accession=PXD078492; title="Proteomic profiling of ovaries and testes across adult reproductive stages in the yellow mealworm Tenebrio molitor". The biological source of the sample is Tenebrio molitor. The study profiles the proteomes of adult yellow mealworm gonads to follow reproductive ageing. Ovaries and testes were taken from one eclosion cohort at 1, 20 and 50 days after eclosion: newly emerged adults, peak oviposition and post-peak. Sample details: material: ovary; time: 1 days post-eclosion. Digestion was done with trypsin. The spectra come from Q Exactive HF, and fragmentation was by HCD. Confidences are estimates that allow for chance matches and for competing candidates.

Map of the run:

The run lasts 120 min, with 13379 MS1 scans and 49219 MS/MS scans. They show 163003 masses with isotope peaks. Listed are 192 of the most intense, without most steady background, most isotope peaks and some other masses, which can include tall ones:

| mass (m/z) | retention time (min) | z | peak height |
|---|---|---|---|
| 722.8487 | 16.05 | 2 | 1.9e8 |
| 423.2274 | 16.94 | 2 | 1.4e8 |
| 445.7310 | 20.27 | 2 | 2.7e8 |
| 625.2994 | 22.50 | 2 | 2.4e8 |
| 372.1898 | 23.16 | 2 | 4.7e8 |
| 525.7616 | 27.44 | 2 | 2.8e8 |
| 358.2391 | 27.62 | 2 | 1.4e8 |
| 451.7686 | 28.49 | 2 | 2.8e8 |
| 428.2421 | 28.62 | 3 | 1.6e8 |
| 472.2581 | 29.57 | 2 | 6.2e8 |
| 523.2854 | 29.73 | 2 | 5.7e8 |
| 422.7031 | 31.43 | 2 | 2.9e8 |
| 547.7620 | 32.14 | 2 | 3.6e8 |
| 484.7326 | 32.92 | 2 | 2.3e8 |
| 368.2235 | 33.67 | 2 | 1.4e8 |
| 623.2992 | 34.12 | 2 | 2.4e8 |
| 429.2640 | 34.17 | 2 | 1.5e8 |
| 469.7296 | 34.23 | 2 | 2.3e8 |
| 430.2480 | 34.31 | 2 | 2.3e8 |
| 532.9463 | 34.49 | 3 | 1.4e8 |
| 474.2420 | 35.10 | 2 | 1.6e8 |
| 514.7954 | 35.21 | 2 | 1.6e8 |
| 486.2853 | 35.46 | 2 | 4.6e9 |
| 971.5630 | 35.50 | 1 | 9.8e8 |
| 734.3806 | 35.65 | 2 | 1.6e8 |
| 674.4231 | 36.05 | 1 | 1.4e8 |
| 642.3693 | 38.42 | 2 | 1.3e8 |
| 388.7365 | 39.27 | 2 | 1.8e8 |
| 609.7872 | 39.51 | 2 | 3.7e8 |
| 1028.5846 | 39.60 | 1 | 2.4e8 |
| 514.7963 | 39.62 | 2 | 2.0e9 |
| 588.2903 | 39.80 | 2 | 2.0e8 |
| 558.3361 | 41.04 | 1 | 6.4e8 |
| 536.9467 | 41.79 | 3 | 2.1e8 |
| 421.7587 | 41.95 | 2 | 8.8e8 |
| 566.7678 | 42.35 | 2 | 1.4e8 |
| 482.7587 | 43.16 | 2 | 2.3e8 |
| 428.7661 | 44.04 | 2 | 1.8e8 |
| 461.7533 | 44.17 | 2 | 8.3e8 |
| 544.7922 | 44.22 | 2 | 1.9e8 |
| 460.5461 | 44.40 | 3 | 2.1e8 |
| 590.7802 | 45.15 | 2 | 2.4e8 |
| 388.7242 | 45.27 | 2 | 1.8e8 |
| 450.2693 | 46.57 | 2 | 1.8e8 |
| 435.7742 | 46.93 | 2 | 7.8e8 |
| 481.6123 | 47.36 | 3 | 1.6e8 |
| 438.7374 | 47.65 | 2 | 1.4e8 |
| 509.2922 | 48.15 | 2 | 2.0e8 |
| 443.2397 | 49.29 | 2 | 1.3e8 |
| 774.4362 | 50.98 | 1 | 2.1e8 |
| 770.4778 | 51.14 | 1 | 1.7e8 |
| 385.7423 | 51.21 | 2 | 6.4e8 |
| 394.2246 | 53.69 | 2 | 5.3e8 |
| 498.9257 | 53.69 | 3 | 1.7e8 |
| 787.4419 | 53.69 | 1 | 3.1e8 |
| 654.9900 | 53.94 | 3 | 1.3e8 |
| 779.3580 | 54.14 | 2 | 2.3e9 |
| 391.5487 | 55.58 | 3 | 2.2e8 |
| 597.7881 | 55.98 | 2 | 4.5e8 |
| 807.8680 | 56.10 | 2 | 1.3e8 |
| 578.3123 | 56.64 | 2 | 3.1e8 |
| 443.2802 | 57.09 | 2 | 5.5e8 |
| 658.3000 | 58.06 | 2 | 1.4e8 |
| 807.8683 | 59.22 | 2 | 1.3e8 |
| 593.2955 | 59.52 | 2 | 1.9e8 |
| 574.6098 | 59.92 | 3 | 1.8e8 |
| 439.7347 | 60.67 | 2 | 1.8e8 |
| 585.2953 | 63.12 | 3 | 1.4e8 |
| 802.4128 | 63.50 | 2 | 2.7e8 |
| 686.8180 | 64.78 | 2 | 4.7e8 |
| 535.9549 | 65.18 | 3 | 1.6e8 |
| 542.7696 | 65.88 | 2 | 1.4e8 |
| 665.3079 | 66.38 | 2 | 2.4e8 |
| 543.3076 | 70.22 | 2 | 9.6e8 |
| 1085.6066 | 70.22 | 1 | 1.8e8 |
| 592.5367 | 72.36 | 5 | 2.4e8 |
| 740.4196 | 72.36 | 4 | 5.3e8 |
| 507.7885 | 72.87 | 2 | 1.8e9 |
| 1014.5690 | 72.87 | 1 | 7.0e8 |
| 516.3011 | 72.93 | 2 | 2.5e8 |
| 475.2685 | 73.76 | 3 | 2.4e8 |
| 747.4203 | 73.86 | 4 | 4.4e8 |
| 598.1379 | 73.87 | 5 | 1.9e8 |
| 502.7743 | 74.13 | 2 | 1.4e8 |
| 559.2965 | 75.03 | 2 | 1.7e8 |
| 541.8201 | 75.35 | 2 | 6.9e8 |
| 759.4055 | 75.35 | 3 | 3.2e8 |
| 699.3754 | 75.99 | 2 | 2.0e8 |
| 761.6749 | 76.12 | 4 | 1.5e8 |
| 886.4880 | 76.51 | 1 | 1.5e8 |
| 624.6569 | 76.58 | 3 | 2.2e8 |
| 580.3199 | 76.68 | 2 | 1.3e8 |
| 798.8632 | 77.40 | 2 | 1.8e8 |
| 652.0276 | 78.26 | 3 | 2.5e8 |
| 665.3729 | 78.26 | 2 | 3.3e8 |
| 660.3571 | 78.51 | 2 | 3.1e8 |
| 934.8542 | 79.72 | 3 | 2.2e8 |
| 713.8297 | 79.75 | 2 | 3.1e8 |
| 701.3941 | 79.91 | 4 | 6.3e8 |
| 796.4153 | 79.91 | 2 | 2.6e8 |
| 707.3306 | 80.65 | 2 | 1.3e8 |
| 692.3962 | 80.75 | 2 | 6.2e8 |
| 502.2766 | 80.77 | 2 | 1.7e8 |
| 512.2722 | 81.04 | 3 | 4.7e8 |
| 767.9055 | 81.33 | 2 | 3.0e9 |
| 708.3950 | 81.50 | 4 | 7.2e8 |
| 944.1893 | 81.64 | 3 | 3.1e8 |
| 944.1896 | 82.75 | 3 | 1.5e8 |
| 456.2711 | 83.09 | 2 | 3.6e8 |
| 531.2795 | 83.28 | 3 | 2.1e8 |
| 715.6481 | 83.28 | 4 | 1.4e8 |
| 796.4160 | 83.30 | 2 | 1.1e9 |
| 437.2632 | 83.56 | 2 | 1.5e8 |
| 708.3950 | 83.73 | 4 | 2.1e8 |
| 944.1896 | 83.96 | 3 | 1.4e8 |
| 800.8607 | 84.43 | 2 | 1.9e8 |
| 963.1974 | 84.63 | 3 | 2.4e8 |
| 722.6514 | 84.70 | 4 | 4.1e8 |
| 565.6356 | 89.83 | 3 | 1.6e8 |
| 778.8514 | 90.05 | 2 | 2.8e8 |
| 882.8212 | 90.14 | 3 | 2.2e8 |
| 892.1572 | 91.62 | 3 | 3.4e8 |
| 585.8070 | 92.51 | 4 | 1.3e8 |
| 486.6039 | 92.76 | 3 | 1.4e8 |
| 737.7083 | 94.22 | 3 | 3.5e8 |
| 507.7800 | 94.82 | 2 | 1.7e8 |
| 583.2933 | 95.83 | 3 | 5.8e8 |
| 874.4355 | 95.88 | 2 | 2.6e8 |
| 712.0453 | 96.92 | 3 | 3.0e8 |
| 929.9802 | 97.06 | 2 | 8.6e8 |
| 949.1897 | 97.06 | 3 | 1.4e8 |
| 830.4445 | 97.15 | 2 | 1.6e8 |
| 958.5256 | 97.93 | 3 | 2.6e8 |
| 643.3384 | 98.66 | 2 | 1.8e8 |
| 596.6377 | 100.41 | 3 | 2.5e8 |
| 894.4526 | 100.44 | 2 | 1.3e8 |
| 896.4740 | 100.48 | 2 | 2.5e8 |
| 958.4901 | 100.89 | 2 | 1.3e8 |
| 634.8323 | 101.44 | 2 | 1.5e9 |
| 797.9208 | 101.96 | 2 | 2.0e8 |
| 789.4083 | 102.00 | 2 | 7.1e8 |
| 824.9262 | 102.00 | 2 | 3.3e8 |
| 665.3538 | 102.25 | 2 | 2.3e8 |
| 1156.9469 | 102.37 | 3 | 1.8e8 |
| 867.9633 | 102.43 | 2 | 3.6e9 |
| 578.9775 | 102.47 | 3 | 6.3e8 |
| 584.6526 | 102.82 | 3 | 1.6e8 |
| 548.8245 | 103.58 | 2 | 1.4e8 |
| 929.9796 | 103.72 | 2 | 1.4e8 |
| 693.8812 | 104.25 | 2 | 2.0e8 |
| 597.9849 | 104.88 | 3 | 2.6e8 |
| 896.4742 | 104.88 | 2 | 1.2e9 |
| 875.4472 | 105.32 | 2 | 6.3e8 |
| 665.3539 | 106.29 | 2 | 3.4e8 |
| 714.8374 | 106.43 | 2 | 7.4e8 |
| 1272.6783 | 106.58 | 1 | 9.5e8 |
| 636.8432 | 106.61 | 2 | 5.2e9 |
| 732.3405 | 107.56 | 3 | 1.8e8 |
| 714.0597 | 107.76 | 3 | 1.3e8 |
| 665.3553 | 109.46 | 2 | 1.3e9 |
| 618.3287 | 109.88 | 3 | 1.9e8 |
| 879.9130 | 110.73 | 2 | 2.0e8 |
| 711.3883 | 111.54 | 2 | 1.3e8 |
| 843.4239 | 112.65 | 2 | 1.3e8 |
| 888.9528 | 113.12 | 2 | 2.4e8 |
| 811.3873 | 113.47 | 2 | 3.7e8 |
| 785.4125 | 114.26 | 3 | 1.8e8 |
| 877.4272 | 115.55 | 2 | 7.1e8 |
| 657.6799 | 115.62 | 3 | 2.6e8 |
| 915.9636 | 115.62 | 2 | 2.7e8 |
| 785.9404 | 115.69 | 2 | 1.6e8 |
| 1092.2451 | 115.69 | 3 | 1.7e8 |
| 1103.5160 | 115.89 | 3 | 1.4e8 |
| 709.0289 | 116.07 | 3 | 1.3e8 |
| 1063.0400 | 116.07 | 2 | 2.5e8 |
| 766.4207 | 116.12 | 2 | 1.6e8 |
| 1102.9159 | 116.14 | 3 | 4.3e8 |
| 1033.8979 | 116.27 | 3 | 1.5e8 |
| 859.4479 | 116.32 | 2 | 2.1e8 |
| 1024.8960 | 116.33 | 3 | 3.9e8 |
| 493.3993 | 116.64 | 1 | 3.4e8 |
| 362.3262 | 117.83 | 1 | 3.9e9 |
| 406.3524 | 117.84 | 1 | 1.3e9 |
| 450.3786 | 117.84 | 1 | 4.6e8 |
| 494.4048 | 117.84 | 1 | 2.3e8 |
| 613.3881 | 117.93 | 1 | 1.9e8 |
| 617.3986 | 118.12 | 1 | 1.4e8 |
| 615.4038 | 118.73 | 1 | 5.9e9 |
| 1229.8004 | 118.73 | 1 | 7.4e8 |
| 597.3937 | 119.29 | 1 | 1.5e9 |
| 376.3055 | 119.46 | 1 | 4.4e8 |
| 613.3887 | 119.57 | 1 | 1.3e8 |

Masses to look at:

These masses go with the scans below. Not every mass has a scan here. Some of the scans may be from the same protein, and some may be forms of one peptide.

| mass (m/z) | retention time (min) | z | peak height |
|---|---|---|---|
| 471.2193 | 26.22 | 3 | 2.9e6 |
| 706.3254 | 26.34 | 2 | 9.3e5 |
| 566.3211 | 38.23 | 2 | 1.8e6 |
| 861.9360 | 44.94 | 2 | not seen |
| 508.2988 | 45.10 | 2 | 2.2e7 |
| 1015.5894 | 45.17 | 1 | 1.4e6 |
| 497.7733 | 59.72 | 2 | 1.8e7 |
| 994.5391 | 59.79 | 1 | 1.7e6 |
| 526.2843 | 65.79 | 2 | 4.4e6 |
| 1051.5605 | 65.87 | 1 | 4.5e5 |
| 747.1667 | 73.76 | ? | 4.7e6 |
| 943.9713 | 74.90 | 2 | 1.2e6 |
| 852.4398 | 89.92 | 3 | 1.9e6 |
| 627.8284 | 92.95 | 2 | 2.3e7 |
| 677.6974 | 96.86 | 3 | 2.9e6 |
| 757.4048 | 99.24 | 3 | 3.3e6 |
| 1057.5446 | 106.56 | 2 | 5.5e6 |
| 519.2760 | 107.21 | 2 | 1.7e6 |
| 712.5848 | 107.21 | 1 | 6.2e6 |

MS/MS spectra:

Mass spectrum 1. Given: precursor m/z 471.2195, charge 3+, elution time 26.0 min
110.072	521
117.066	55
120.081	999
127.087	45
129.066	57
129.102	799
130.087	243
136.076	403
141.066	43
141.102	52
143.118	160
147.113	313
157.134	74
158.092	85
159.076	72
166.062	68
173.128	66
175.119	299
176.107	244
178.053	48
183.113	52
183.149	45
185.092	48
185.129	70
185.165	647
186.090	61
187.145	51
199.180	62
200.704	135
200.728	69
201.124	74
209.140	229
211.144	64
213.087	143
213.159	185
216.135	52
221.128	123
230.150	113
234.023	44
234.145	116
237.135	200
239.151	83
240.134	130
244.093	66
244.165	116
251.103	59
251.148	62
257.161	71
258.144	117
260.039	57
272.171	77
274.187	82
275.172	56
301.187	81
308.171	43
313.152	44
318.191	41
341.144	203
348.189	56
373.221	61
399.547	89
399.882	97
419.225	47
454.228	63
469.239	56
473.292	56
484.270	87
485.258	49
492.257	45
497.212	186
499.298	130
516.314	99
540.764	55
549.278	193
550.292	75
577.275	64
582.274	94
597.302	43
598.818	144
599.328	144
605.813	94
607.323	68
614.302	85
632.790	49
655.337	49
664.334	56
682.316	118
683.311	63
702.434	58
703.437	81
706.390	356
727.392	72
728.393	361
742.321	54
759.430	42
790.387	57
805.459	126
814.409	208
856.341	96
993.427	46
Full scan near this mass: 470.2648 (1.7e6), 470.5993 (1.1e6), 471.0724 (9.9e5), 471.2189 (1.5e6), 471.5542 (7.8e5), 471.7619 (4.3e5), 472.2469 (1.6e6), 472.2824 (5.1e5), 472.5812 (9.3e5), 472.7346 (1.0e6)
Assignments:
120.081,imm(F)
129.102,y1-H2O
110.072,imm(H)
136.076,imm(Y)
147.113,y1
130.087,y1-NH3
497.212,b8 2+
221.128,a2
234.145,y2
582.274,y10 2+
348.189,y3
742.321,y6
216.135,y2-H2O
632.790,y11 2+
419.225,b4
993.427,b8
308.171,int GIH
Sequence: FTGIHNC(cam)YANSK
Match confidence: 0.99
Not ruled out: none

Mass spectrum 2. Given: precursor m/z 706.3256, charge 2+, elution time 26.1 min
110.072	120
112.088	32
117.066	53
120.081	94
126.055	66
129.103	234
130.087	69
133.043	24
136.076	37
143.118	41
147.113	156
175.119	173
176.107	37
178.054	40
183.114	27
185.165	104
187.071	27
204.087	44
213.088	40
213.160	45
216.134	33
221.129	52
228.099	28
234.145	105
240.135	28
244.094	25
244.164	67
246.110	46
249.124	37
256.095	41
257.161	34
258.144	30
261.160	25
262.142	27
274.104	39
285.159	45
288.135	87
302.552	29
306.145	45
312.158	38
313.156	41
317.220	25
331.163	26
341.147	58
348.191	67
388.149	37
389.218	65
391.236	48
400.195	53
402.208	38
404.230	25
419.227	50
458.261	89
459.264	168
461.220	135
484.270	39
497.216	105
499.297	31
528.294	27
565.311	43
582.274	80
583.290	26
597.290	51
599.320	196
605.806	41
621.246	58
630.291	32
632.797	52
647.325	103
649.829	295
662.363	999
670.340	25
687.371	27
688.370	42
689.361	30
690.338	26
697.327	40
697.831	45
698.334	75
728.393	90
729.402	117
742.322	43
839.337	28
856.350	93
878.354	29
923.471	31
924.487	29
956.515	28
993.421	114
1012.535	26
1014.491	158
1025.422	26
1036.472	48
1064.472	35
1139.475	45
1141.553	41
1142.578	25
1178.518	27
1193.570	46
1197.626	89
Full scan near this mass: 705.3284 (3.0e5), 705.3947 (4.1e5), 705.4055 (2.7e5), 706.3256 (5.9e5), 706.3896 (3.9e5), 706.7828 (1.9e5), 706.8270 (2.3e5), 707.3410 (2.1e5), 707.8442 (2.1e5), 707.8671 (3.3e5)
Same neutral mass as scan 1, at another charge and at about the same time. Recurring here: that scan's b8, b8 2+, y1, y2, y3, y6, y10 2+ and y11 2+.
Assignments:
129.103,y1-H2O
147.113,y1
110.072,imm(H)
993.421,b8
234.145,y2
497.216,b8 2+
120.081,imm(F)
856.350,y7
288.135,b3-H2O
582.274,y10 2+
698.334,precursor-H2O 2+ 2nd isotope
130.087,y1-NH3
348.191,y3
221.129,a2
632.797,y11 2+
419.227,b4
1036.472,a9
391.236,a4
306.145,b3
697.831,precursor-H2O 2+ isotope
742.322,y6
697.327,precursor-H2O 2+
249.124,b2
136.076,imm(Y)
1064.472,b9
216.134,y2-H2O
839.337,y7-NH3
1178.518,b10
331.163,y3-NH3
670.340,b6
133.043,imm(C(cam))
Sequence: FTGIHNC(cam)YANSK
Match confidence: 0.99
Not ruled out: none

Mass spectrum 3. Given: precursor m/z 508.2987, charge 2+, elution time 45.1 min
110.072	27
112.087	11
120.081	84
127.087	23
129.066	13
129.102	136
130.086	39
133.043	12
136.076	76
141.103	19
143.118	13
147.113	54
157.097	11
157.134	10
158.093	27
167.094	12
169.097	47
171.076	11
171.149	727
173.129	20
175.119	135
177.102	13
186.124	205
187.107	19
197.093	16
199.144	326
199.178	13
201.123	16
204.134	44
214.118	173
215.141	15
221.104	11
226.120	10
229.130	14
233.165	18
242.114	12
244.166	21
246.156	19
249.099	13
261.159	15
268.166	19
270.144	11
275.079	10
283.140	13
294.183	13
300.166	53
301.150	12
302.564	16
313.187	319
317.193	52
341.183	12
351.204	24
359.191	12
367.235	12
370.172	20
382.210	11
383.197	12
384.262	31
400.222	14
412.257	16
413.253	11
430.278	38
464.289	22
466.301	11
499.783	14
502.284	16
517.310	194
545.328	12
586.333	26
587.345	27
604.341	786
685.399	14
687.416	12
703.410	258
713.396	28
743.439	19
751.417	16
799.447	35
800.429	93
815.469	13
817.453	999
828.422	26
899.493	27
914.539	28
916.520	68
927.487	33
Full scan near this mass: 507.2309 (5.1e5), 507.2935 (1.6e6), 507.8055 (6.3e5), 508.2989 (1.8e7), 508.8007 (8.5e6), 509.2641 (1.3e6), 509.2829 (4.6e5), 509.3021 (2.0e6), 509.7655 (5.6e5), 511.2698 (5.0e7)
Assignments:
817.453,y8
604.341,y6
171.149,a2
199.144,b2
313.187,b3
703.410,y7
186.124,int VN-CO
517.310,y5
214.118,int VN
175.119,y1
800.429,y8-NH3
916.520,y9
300.166,y3-NH3
317.193,y3
169.097,int VS-H2O
430.278,y4
799.447,y8-H2O
384.262,a4
158.093,y1-NH3
899.493,y9-NH3
586.333,y6-H2O
173.129,int SL-CO
246.156,y2
187.107,int VS
201.123,int SL
412.257,b4
685.399,y7-H2O
229.130,y2-NH3
499.783,precursor-NH3 2+
400.222,y8-H2O 2+
283.140,int NVS-H2O
301.150,int NVS
359.191,int SSLA
413.253,y4-NH3
112.087,imm(R-NH3)
Sequence: VVNVSSLAAR
Match confidence: 0.99
Not ruled out: none

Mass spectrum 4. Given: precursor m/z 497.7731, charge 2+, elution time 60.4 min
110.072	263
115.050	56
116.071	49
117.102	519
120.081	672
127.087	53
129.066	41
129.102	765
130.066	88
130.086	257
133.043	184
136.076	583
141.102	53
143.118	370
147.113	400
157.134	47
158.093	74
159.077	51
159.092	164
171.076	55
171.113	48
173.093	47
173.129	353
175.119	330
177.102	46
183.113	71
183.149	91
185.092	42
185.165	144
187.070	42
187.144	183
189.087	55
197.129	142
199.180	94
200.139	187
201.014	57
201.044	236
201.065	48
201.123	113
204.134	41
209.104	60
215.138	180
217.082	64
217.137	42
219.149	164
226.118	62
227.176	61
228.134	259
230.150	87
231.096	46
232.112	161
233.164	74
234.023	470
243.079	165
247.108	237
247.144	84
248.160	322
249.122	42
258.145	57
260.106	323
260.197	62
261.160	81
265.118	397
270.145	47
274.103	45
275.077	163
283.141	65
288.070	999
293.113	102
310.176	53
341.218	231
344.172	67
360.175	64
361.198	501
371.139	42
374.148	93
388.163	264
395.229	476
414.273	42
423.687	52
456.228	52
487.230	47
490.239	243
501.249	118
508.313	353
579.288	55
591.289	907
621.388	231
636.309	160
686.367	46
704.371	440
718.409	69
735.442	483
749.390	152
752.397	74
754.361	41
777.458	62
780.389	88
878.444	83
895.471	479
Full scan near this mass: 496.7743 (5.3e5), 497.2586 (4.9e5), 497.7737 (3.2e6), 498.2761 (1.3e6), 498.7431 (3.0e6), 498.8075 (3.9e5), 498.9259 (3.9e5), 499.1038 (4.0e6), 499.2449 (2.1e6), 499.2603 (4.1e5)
Assignments:
129.102,y1-H2O
120.081,imm(F)
735.442,y6
895.471,y7
395.229,y3
147.113,y1
508.313,y4
260.106,b2
248.160,y2
388.163,int C(cam)NI
130.086,y1-NH3
341.218,int NIL
133.043,imm(C(cam))
232.112,a2
501.249,int C(cam)NIL
374.148,b3
230.150,y2-H2O
878.444,y7-NH3
718.409,y6-NH3
487.230,b4
Sequence: VC(cam)NILFTK
Match confidence: 0.99
Not ruled out: none

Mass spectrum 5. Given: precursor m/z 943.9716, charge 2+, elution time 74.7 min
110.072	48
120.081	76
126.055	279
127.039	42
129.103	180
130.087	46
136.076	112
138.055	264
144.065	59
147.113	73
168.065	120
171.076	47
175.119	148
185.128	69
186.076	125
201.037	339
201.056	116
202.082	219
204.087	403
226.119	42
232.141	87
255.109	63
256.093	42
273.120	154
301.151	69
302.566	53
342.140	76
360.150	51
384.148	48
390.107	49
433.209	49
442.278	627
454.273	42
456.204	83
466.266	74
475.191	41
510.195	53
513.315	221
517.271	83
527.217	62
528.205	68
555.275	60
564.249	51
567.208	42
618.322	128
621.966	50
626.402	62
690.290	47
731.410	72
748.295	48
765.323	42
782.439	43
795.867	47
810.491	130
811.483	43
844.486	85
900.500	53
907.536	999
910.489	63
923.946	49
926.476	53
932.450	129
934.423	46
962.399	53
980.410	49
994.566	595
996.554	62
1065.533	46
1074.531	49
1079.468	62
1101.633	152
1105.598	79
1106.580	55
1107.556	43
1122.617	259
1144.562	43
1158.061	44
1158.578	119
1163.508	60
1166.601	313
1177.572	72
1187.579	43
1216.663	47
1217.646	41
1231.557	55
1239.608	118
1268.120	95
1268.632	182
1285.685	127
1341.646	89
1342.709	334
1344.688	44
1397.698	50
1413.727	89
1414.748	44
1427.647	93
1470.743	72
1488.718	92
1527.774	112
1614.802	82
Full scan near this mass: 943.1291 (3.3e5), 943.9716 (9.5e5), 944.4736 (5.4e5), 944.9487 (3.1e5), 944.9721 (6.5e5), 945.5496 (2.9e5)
Assignments:
907.536,y9
442.278,y4
994.566,y10
1342.709,y13
1122.617,y11
513.315,y5
202.082,b2
273.120,b3
175.119,y1
810.491,y8
1285.685,y12
1527.774,y16
136.076,imm(Y)
1427.647,b16-H2O
1413.727,y14
232.141,y2
1614.802,y17
1105.598,y11-NH3
342.140,b4-H2O
466.266,int PPSLA
1470.743,y15
185.128,int LA
528.205,b7-NH3
255.109,b3-H2O
527.217,b7-H2O
626.402,y6
962.399,b11-H2O
360.150,b4
980.410,b11
748.295,b9-NH3
765.323,b9
256.093,b3-NH3
Sequence: NSASGGAGYQSPPSLAPLGR
Match confidence: 0.99
Not ruled out: none

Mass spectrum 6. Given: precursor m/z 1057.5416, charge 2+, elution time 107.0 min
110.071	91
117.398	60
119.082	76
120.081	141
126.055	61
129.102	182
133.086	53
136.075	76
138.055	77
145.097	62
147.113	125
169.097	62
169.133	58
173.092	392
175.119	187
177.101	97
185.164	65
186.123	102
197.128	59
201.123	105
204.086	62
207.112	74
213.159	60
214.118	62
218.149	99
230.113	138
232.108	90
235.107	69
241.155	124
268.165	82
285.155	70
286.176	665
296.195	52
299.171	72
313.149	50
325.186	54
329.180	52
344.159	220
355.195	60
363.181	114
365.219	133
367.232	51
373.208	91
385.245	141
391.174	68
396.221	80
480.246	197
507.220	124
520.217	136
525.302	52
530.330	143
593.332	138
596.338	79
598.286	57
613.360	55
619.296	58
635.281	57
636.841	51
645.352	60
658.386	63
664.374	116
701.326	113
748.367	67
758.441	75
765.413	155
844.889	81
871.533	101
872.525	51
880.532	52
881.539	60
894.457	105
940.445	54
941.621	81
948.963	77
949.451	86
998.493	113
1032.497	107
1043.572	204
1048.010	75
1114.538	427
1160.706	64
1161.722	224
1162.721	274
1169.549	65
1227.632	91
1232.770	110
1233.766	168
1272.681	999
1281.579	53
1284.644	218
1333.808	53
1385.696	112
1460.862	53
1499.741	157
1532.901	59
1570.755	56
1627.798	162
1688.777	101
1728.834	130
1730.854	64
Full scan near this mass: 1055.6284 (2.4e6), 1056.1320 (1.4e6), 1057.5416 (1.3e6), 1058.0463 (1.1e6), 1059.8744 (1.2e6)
Assignments:
286.176,b3
1114.538,y10
173.092,b2
344.159,int TGAN
1284.644,y12
480.246,y4
129.102,y1-H2O
1627.798,y16
1499.741,y14
765.413,y7
120.081,imm(F)
385.245,b4
593.332,y5
230.113,int TGA
365.219,y3
1728.834,y17
147.113,y1
664.374,y6
1385.696,y13
201.123,y2-NH3
894.457,y8
218.149,y2
1227.632,y11
268.165,b3-H2O
596.338,b7-H2O
136.075,imm(Y)
1730.854,b18-H2O
145.097,a2
1570.755,y15
525.302,b6-H2O
329.180,int VTGA
367.232,b4-H2O
Sequence: TAIVTGANTGIGYETALDFAK selected as M+1
Match confidence: 0.99
Not ruled out: none

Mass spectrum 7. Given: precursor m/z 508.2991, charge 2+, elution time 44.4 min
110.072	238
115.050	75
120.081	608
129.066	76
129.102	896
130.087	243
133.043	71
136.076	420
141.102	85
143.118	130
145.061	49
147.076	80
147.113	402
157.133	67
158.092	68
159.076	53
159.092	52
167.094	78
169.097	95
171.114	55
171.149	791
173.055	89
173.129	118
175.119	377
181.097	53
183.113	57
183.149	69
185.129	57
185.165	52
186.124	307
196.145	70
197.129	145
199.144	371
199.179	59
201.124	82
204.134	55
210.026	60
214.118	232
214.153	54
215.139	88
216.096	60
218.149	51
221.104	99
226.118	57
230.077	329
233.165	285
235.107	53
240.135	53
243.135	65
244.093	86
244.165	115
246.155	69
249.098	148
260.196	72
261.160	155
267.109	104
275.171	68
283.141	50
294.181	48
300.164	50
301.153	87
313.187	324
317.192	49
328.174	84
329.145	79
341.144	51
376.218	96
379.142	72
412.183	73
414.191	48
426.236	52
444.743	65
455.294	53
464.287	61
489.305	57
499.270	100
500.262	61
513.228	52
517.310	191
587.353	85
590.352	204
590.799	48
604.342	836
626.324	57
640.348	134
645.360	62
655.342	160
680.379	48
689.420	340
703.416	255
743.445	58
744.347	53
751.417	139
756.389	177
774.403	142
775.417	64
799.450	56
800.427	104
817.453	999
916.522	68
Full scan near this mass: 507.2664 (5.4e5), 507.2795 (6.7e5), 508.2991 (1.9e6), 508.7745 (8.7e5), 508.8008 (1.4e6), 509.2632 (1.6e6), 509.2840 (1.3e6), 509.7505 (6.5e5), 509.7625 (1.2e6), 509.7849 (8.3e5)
Same precursor as scan 3. Recurring here: that scan's y1, y2, y3, y5, y6, y7, y8 and y9.
Assignments:
817.453,y8
604.342,y6
171.149,a2
175.119,y1
199.144,b2
313.187,b3
703.416,y7
517.310,y5
800.427,y8-NH3
301.153,int NVS
246.155,y2
158.092,y1-NH3
916.522,y9
799.450,y8-H2O
283.141,int NVS-H2O
300.164,y3-NH3
317.192,y3
Sequence: VVNVSSLAAR
Match confidence: 0.99
Not ruled out: none
Probably co-isolated: DGGVVTLTGAK [z=2] - y1 147.113, b2 173.055, y2 218.149, b3 230.077, y3 275.171, b4 329.145, y4 376.218, y5 489.305, y6 590.352, y7 689.420

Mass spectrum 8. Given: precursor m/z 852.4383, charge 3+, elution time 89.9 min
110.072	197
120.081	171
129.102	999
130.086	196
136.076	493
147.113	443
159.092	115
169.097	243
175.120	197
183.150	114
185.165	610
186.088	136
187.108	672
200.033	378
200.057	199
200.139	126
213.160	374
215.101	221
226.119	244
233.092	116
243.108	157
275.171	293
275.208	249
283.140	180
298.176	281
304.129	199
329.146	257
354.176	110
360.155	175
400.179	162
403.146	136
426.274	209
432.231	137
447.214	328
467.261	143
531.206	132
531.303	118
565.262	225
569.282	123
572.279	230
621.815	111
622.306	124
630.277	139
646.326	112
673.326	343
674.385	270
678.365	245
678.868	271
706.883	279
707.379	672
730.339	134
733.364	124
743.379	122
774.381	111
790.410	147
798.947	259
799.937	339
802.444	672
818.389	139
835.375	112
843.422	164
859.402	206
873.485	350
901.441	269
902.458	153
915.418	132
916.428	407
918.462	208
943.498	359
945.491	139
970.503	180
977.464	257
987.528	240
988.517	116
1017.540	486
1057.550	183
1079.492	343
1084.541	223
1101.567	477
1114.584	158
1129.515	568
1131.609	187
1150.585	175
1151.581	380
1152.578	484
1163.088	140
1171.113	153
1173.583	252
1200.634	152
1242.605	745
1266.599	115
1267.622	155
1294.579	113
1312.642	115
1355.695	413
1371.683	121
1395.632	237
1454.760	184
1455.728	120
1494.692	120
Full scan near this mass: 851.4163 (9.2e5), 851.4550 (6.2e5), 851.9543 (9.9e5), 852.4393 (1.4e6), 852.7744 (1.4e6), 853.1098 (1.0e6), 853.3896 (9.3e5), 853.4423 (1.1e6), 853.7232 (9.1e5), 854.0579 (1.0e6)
Assignments:
129.102,y1-H2O
1242.605,b11
187.108,a2
802.444,y9
1129.515,b10
1101.567,y12
147.113,y1
1355.695,b12
873.485,y10
674.385,y7
329.146,b3
275.208,y2
987.528,y11
565.262,b10 2+
1084.541,y12-NH3
215.101,b2
130.086,y1-NH3
1454.760,b13
970.503,y11-NH3
400.179,b4
243.108,int NAG
1171.113,y23 2+
1200.634,y13
186.088,int GAG
Sequence: DVNASEERLDILVNNAGAGGIGDKK
Match confidence: 0.99
Not ruled out: none

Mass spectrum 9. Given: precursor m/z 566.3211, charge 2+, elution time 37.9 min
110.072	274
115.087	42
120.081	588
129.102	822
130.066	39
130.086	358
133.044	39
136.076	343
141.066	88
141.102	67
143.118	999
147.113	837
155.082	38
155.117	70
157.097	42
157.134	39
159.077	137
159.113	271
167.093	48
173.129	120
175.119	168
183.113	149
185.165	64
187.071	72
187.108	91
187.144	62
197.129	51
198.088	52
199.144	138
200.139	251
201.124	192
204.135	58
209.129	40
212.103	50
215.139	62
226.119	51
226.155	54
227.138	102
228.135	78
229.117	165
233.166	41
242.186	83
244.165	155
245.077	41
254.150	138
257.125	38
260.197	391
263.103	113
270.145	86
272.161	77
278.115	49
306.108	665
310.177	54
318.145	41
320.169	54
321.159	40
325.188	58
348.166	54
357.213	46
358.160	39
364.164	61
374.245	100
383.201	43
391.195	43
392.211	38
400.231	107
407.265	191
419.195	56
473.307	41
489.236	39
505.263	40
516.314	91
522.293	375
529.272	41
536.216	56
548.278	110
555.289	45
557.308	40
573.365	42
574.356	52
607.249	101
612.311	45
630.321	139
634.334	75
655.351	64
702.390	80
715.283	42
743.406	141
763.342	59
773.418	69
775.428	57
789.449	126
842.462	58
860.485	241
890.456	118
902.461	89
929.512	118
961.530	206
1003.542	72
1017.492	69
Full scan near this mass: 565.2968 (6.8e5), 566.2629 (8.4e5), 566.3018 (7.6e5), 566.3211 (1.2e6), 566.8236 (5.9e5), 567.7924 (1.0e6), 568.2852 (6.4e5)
Assignments: -
Sequence: none found

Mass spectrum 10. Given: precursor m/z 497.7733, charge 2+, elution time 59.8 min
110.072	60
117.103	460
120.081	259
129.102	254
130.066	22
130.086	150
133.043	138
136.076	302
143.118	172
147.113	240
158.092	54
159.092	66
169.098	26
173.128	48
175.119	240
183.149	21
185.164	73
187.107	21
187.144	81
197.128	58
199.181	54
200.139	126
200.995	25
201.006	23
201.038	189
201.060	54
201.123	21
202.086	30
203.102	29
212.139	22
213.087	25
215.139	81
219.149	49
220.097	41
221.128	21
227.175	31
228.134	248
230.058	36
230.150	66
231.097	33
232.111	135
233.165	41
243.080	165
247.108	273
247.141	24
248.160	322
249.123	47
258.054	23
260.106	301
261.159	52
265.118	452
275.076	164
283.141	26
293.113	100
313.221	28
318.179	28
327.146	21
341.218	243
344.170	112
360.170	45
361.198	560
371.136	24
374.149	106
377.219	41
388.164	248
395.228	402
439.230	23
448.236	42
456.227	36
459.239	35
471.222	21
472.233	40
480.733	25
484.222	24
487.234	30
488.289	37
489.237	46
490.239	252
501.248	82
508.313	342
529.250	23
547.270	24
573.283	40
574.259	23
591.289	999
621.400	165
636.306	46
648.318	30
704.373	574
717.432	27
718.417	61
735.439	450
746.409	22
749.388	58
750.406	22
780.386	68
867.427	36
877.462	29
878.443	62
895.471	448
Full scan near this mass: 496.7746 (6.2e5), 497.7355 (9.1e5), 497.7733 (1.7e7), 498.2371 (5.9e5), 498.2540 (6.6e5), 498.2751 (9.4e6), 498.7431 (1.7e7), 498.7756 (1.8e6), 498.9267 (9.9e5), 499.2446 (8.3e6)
Same precursor as scan 4. Recurring here: scan 4's b3, b4, y1, y2, y3, y4, y6 and y7.
Assignments:
735.439,y6
895.471,y7
395.228,y3
508.313,y4
248.160,y2
260.106,b2
120.081,imm(F)
129.102,y1-H2O
388.164,int C(cam)NI
341.218,int NIL
147.113,y1
621.400,y5
130.086,y1-NH3
133.043,imm(C(cam))
232.111,a2
374.149,b3
501.248,int C(cam)NIL
230.150,y2-H2O
878.443,y7-NH3
718.417,y6-NH3
448.236,y7 2+
377.219,y3-H2O
488.289,int NILF
459.239,a4
487.234,b4
877.462,y7-H2O
717.432,y6-H2O
439.230,y7-H2O 2+
Sequence: VC(cam)NILFTK
Match confidence: 0.99
Not ruled out: none

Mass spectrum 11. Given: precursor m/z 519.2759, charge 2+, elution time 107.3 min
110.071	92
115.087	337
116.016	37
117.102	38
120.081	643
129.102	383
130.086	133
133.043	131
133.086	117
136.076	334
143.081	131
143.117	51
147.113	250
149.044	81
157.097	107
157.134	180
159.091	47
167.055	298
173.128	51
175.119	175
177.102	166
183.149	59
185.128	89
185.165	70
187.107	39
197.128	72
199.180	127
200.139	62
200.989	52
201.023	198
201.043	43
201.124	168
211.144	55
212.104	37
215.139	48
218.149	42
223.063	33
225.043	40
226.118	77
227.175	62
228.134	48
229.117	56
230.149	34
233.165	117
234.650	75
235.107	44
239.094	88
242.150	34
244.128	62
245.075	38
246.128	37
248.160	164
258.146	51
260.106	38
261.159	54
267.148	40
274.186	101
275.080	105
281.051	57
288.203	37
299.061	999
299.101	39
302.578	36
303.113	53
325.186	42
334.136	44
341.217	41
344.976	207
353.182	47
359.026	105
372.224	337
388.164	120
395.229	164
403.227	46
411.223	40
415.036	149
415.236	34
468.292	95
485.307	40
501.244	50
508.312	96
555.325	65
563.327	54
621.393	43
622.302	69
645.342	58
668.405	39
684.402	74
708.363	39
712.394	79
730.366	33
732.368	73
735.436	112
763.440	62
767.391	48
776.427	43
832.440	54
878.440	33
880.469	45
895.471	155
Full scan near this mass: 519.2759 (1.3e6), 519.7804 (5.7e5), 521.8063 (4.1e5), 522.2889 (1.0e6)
Relative to scan 10, the neutral mass is about 43.01 Da heavier. Recurring here: that scan's y1, y2, y3, y4, y5, y6 and y7. Shifted by that mass: scan 10's b2 to 303.113.
Assignments:
120.081,imm(F)
129.102,y1-H2O
115.087,a1
147.113,y1
248.160,y2
395.229,y3
895.471,y7
130.086,y1-NH3
133.043,imm(C(cam))
143.081,b1
388.164,int C(cam)NI
735.436,y6
508.312,y4
303.113,b2
621.393,y5
341.217,int NIL
230.149,y2-H2O
878.440,y7-NH3
Sequence: (carb)-VC(cam)NILFTK
Match confidence: 0.90
Not ruled out: none

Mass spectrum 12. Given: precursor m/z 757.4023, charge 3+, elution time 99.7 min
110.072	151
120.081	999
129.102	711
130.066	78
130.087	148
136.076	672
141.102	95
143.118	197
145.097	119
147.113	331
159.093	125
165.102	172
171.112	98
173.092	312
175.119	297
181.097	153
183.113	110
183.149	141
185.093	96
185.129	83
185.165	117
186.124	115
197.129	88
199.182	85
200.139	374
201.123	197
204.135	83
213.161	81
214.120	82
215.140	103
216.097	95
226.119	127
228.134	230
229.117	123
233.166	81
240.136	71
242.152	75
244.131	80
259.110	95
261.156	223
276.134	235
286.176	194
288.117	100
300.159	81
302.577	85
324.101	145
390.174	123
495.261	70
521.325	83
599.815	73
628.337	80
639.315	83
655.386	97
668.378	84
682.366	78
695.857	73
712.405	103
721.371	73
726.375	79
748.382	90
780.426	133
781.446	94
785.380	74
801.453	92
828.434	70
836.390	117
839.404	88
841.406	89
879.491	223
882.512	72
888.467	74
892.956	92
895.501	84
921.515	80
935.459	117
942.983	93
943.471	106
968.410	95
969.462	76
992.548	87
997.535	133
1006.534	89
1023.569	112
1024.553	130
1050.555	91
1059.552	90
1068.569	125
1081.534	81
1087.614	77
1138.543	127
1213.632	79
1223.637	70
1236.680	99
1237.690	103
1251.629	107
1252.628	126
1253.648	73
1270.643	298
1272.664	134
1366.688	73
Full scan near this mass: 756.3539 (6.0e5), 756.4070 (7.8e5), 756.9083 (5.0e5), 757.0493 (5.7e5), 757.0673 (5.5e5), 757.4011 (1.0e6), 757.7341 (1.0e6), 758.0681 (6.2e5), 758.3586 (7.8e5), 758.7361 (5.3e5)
Assignments:
120.081,imm(F)
136.076,imm(Y)
173.092,b2
1270.643,y11
175.119,y1
228.134,int GIG
286.176,b3
1252.628,y11-H2O
145.097,a2
942.983,y18 2+
1050.555,y9
521.325,y4
921.515,y8
1213.632,y10
1366.688,y12-NH3
828.434,y15 2+
Sequence: TAIVTGANTGIGYETALDFAKR selected as M+1
Match confidence: 0.90
Not ruled out: none

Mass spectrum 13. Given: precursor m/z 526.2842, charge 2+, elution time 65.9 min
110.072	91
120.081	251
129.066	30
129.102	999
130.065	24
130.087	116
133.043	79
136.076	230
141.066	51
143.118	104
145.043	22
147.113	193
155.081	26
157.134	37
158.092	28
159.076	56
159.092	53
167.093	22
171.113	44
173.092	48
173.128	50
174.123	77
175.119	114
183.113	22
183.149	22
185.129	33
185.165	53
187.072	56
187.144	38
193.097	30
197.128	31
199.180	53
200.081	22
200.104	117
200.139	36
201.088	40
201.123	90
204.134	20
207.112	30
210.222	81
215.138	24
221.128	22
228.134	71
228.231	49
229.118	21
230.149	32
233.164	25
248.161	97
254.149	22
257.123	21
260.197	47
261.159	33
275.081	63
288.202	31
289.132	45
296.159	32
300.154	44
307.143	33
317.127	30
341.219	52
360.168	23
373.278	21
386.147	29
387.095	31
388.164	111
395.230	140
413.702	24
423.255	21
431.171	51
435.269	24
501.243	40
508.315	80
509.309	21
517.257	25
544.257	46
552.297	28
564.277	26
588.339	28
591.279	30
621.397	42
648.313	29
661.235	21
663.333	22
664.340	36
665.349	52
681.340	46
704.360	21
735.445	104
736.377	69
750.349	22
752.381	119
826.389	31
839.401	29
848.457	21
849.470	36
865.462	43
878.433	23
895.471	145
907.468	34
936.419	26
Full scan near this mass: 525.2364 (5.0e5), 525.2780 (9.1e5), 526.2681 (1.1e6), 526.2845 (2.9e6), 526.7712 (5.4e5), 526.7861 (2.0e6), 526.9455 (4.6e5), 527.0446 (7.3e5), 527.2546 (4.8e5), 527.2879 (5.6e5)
Relative to scan 10, this peptide measures about 57.02 Da heavier. Shared peaks include that scan's y1, y2, y3, y4, y5, y6 and y7. Shifted by that mass: that scan's b2 to 317.127, b3 to 431.171, b4 to 544.257.
Assignments:
129.102,a1
120.081,imm(F)
147.113,y1
895.471,y7
395.230,y3
130.087,y1-NH3
388.164,int C(cam)NI
735.445,y6
248.161,y2
508.315,y4
133.043,imm(C(cam))
341.219,int NIL
431.171,b3
544.257,b4
289.132,a2
621.397,y5
230.149,y2-H2O
317.127,b2
Sequence: (cam)-VC(cam)NILFTK
Match confidence: 0.90
Not ruled out: none

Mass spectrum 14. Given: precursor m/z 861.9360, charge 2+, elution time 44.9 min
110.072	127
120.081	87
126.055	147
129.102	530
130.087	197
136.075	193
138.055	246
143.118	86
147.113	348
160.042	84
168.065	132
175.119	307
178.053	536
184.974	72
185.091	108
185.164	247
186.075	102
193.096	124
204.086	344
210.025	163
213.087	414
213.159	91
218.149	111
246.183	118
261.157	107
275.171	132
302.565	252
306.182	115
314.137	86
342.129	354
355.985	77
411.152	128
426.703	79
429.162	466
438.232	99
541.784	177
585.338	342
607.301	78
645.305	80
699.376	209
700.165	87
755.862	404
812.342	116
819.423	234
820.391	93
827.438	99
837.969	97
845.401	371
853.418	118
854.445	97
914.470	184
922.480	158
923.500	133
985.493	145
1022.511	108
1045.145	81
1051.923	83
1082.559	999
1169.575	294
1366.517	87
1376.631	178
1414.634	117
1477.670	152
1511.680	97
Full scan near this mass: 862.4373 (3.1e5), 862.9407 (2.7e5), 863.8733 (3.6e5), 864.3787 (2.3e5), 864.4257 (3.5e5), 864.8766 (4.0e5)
Assignments:
1082.559,y10
129.102,y1-H2O
429.162,int PDES
755.862,y14 2+
342.129,int PDE
147.113,y1
585.338,y5
1169.575,y11
185.164,a2
699.376,y6
130.087,y1-NH3
914.470,y8
541.784,y10 2+
1477.670,b14
985.493,y9
853.418,precursor-NH3 2+
246.183,y2
827.438,y7
213.159,b2
314.137,int ESP
Sequence: VIPDESPASQNPQNVK
Match confidence: 0.99
Not ruled out: none

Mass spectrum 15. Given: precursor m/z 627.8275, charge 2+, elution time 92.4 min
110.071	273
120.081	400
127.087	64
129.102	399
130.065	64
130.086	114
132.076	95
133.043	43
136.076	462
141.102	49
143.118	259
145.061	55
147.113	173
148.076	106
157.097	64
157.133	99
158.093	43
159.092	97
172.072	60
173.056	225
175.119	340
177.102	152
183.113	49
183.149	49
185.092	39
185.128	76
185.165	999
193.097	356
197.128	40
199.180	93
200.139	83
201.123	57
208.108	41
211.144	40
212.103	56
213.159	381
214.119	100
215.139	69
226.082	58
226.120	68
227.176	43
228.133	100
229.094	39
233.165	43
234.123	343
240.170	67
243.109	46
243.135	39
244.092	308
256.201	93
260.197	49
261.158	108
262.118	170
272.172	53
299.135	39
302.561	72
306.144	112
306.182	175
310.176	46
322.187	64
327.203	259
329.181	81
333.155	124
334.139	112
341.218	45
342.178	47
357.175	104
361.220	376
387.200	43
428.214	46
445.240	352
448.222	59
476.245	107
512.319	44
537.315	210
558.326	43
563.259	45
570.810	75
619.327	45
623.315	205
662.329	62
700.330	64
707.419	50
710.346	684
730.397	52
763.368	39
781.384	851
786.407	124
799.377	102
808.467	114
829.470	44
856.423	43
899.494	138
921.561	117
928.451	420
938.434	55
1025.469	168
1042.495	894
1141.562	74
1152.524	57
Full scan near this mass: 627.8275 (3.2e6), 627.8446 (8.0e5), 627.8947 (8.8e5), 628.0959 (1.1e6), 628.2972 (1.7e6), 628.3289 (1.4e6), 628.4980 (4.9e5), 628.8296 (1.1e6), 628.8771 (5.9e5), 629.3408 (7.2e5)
Assignments:
185.165,a2
1042.495,y9
781.384,y7
710.346,y6
928.451,y8
120.081,imm(F)
213.159,b2
361.220,y3
234.123,int NF-CO
175.119,y1
327.203,b3
623.315,y5
262.118,int NF
1025.469,y9-NH3
333.155,int NFA
306.144,int FAS
476.245,y4
214.119,int VN
1141.562,y10
310.176,b3-NH3
158.093,y1-NH3
763.368,y7-H2O
Sequence: LVNFASFDSVR
Match confidence: 0.99
Not ruled out: none

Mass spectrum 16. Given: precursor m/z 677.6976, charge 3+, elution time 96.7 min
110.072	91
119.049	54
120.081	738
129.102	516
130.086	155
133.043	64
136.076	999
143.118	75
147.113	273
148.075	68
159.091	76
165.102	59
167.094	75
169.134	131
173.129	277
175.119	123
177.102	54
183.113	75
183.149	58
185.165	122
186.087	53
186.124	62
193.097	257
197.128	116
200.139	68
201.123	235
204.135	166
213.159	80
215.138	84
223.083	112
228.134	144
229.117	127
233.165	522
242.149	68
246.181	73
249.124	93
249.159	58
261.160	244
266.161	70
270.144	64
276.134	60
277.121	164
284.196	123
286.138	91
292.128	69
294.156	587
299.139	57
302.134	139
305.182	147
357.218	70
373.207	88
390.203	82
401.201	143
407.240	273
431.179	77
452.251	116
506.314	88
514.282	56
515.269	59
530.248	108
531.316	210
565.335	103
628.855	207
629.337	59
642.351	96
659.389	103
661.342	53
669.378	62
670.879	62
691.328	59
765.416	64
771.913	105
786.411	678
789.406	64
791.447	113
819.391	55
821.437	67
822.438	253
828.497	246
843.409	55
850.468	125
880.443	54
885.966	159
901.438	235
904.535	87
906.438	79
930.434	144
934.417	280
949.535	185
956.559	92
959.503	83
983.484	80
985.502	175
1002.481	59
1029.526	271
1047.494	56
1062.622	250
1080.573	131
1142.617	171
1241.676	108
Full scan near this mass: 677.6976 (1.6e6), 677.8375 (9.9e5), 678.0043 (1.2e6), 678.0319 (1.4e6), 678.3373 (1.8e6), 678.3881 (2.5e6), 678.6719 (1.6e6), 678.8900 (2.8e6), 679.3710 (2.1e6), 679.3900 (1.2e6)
Assignments:
120.081,imm(F)
786.411,y8
233.165,a2
1029.526,y10
261.160,b2
901.438,y9
1142.617,y11
885.966,y17 2+
228.134,int VGA
401.201,int VSDV
302.134,int VSD
175.119,y1
1241.676,y12
771.913,y15 2+
286.138,int EVG
959.503,y18 2+
390.203,b3
431.179,int EVSD
821.437,y16 2+
670.879,y13 2+
691.328,b6
515.269,y10 2+
Sequence: IFEVSDVVIKDPSAEVGAR
Match confidence: 0.99
Not ruled out: none
Probably co-isolated: LPSYTEQDLYYQGVEVK [z=3] - y1 147.113, y2 246.181, y5 531.316, b7 819.391, y7 822.438, b8 934.417, y8 985.502, b9 1047.494

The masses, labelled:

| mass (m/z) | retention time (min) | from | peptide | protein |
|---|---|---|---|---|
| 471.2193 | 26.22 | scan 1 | FTGIHNC(cam)YANSK | Uncharacterized protein (A0A8J6HH50) |
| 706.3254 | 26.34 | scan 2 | FTGIHNC(cam)YANSK | Uncharacterized protein (A0A8J6HH50) |
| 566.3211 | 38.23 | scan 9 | not assigned | - |
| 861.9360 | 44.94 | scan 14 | VIPDESPASQNPQNVK | DNA-directed RNA polymerase subunit beta (A0A8J6GZ05) |
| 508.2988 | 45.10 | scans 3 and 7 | VVNVSSLAAR | Uncharacterized protein (A0A8J6HH50) |
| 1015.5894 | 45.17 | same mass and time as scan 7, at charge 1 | VVNVSSLAAR | Uncharacterized protein (A0A8J6HH50) |
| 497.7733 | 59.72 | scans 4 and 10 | VC(cam)NILFTK | Uncharacterized protein (A0A8J6HH50) |
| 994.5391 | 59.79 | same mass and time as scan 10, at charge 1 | VC(cam)NILFTK | Uncharacterized protein (A0A8J6HH50) |
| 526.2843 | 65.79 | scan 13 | (cam)-VC(cam)NILFTK | Uncharacterized protein (A0A8J6HH50) |
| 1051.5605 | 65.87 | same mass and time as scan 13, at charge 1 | (cam)-VC(cam)NILFTK | Uncharacterized protein (A0A8J6HH50) |
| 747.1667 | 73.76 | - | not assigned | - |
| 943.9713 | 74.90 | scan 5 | NSASGGAGYQSPPSLAPLGR | DNA-directed RNA polymerase subunit beta (A0A8J6GZ05) |
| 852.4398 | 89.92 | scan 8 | DVNASEERLDILVNNAGAGGIGDKK | Uncharacterized protein (A0A8J6HH50) |
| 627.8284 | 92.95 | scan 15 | LVNFASFDSVR | Uncharacterized protein (A0A8J6HH50) |
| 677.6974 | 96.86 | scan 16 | IFEVSDVVIKDPSAEVGAR | Phenylalanine--tRNA ligase beta subunit (A0A8J6H9S1) |
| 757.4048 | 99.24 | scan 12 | TAIVTGANTGIGYETALDFAKR selected as M+1 | Uncharacterized protein (A0A8J6HH50) |
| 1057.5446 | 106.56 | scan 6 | TAIVTGANTGIGYETALDFAK selected as M+1 | Uncharacterized protein (A0A8J6HH50) |
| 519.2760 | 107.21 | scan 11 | (carb)-VC(cam)NILFTK | Uncharacterized protein (A0A8J6HH50) |
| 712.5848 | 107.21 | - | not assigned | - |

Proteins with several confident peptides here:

- Scans 1, 2, 3, 4, 6, 7, 8, 10, 11, 12, 13 and 15: 7 peptides of Uncharacterized protein (GEV33_008517, A0A8J6HH50). These scans cover residues 391-412, 446-456, 461-485, 520-529 and 541-560 of its 952 residues.
- Scans 5 and 14: 2 peptides of DNA-directed RNA polymerase subunit beta (GEV33_014075, A0A8J6GZ05). These scans cover residues 1169-1188 and 2077-2092 of its 2245 residues.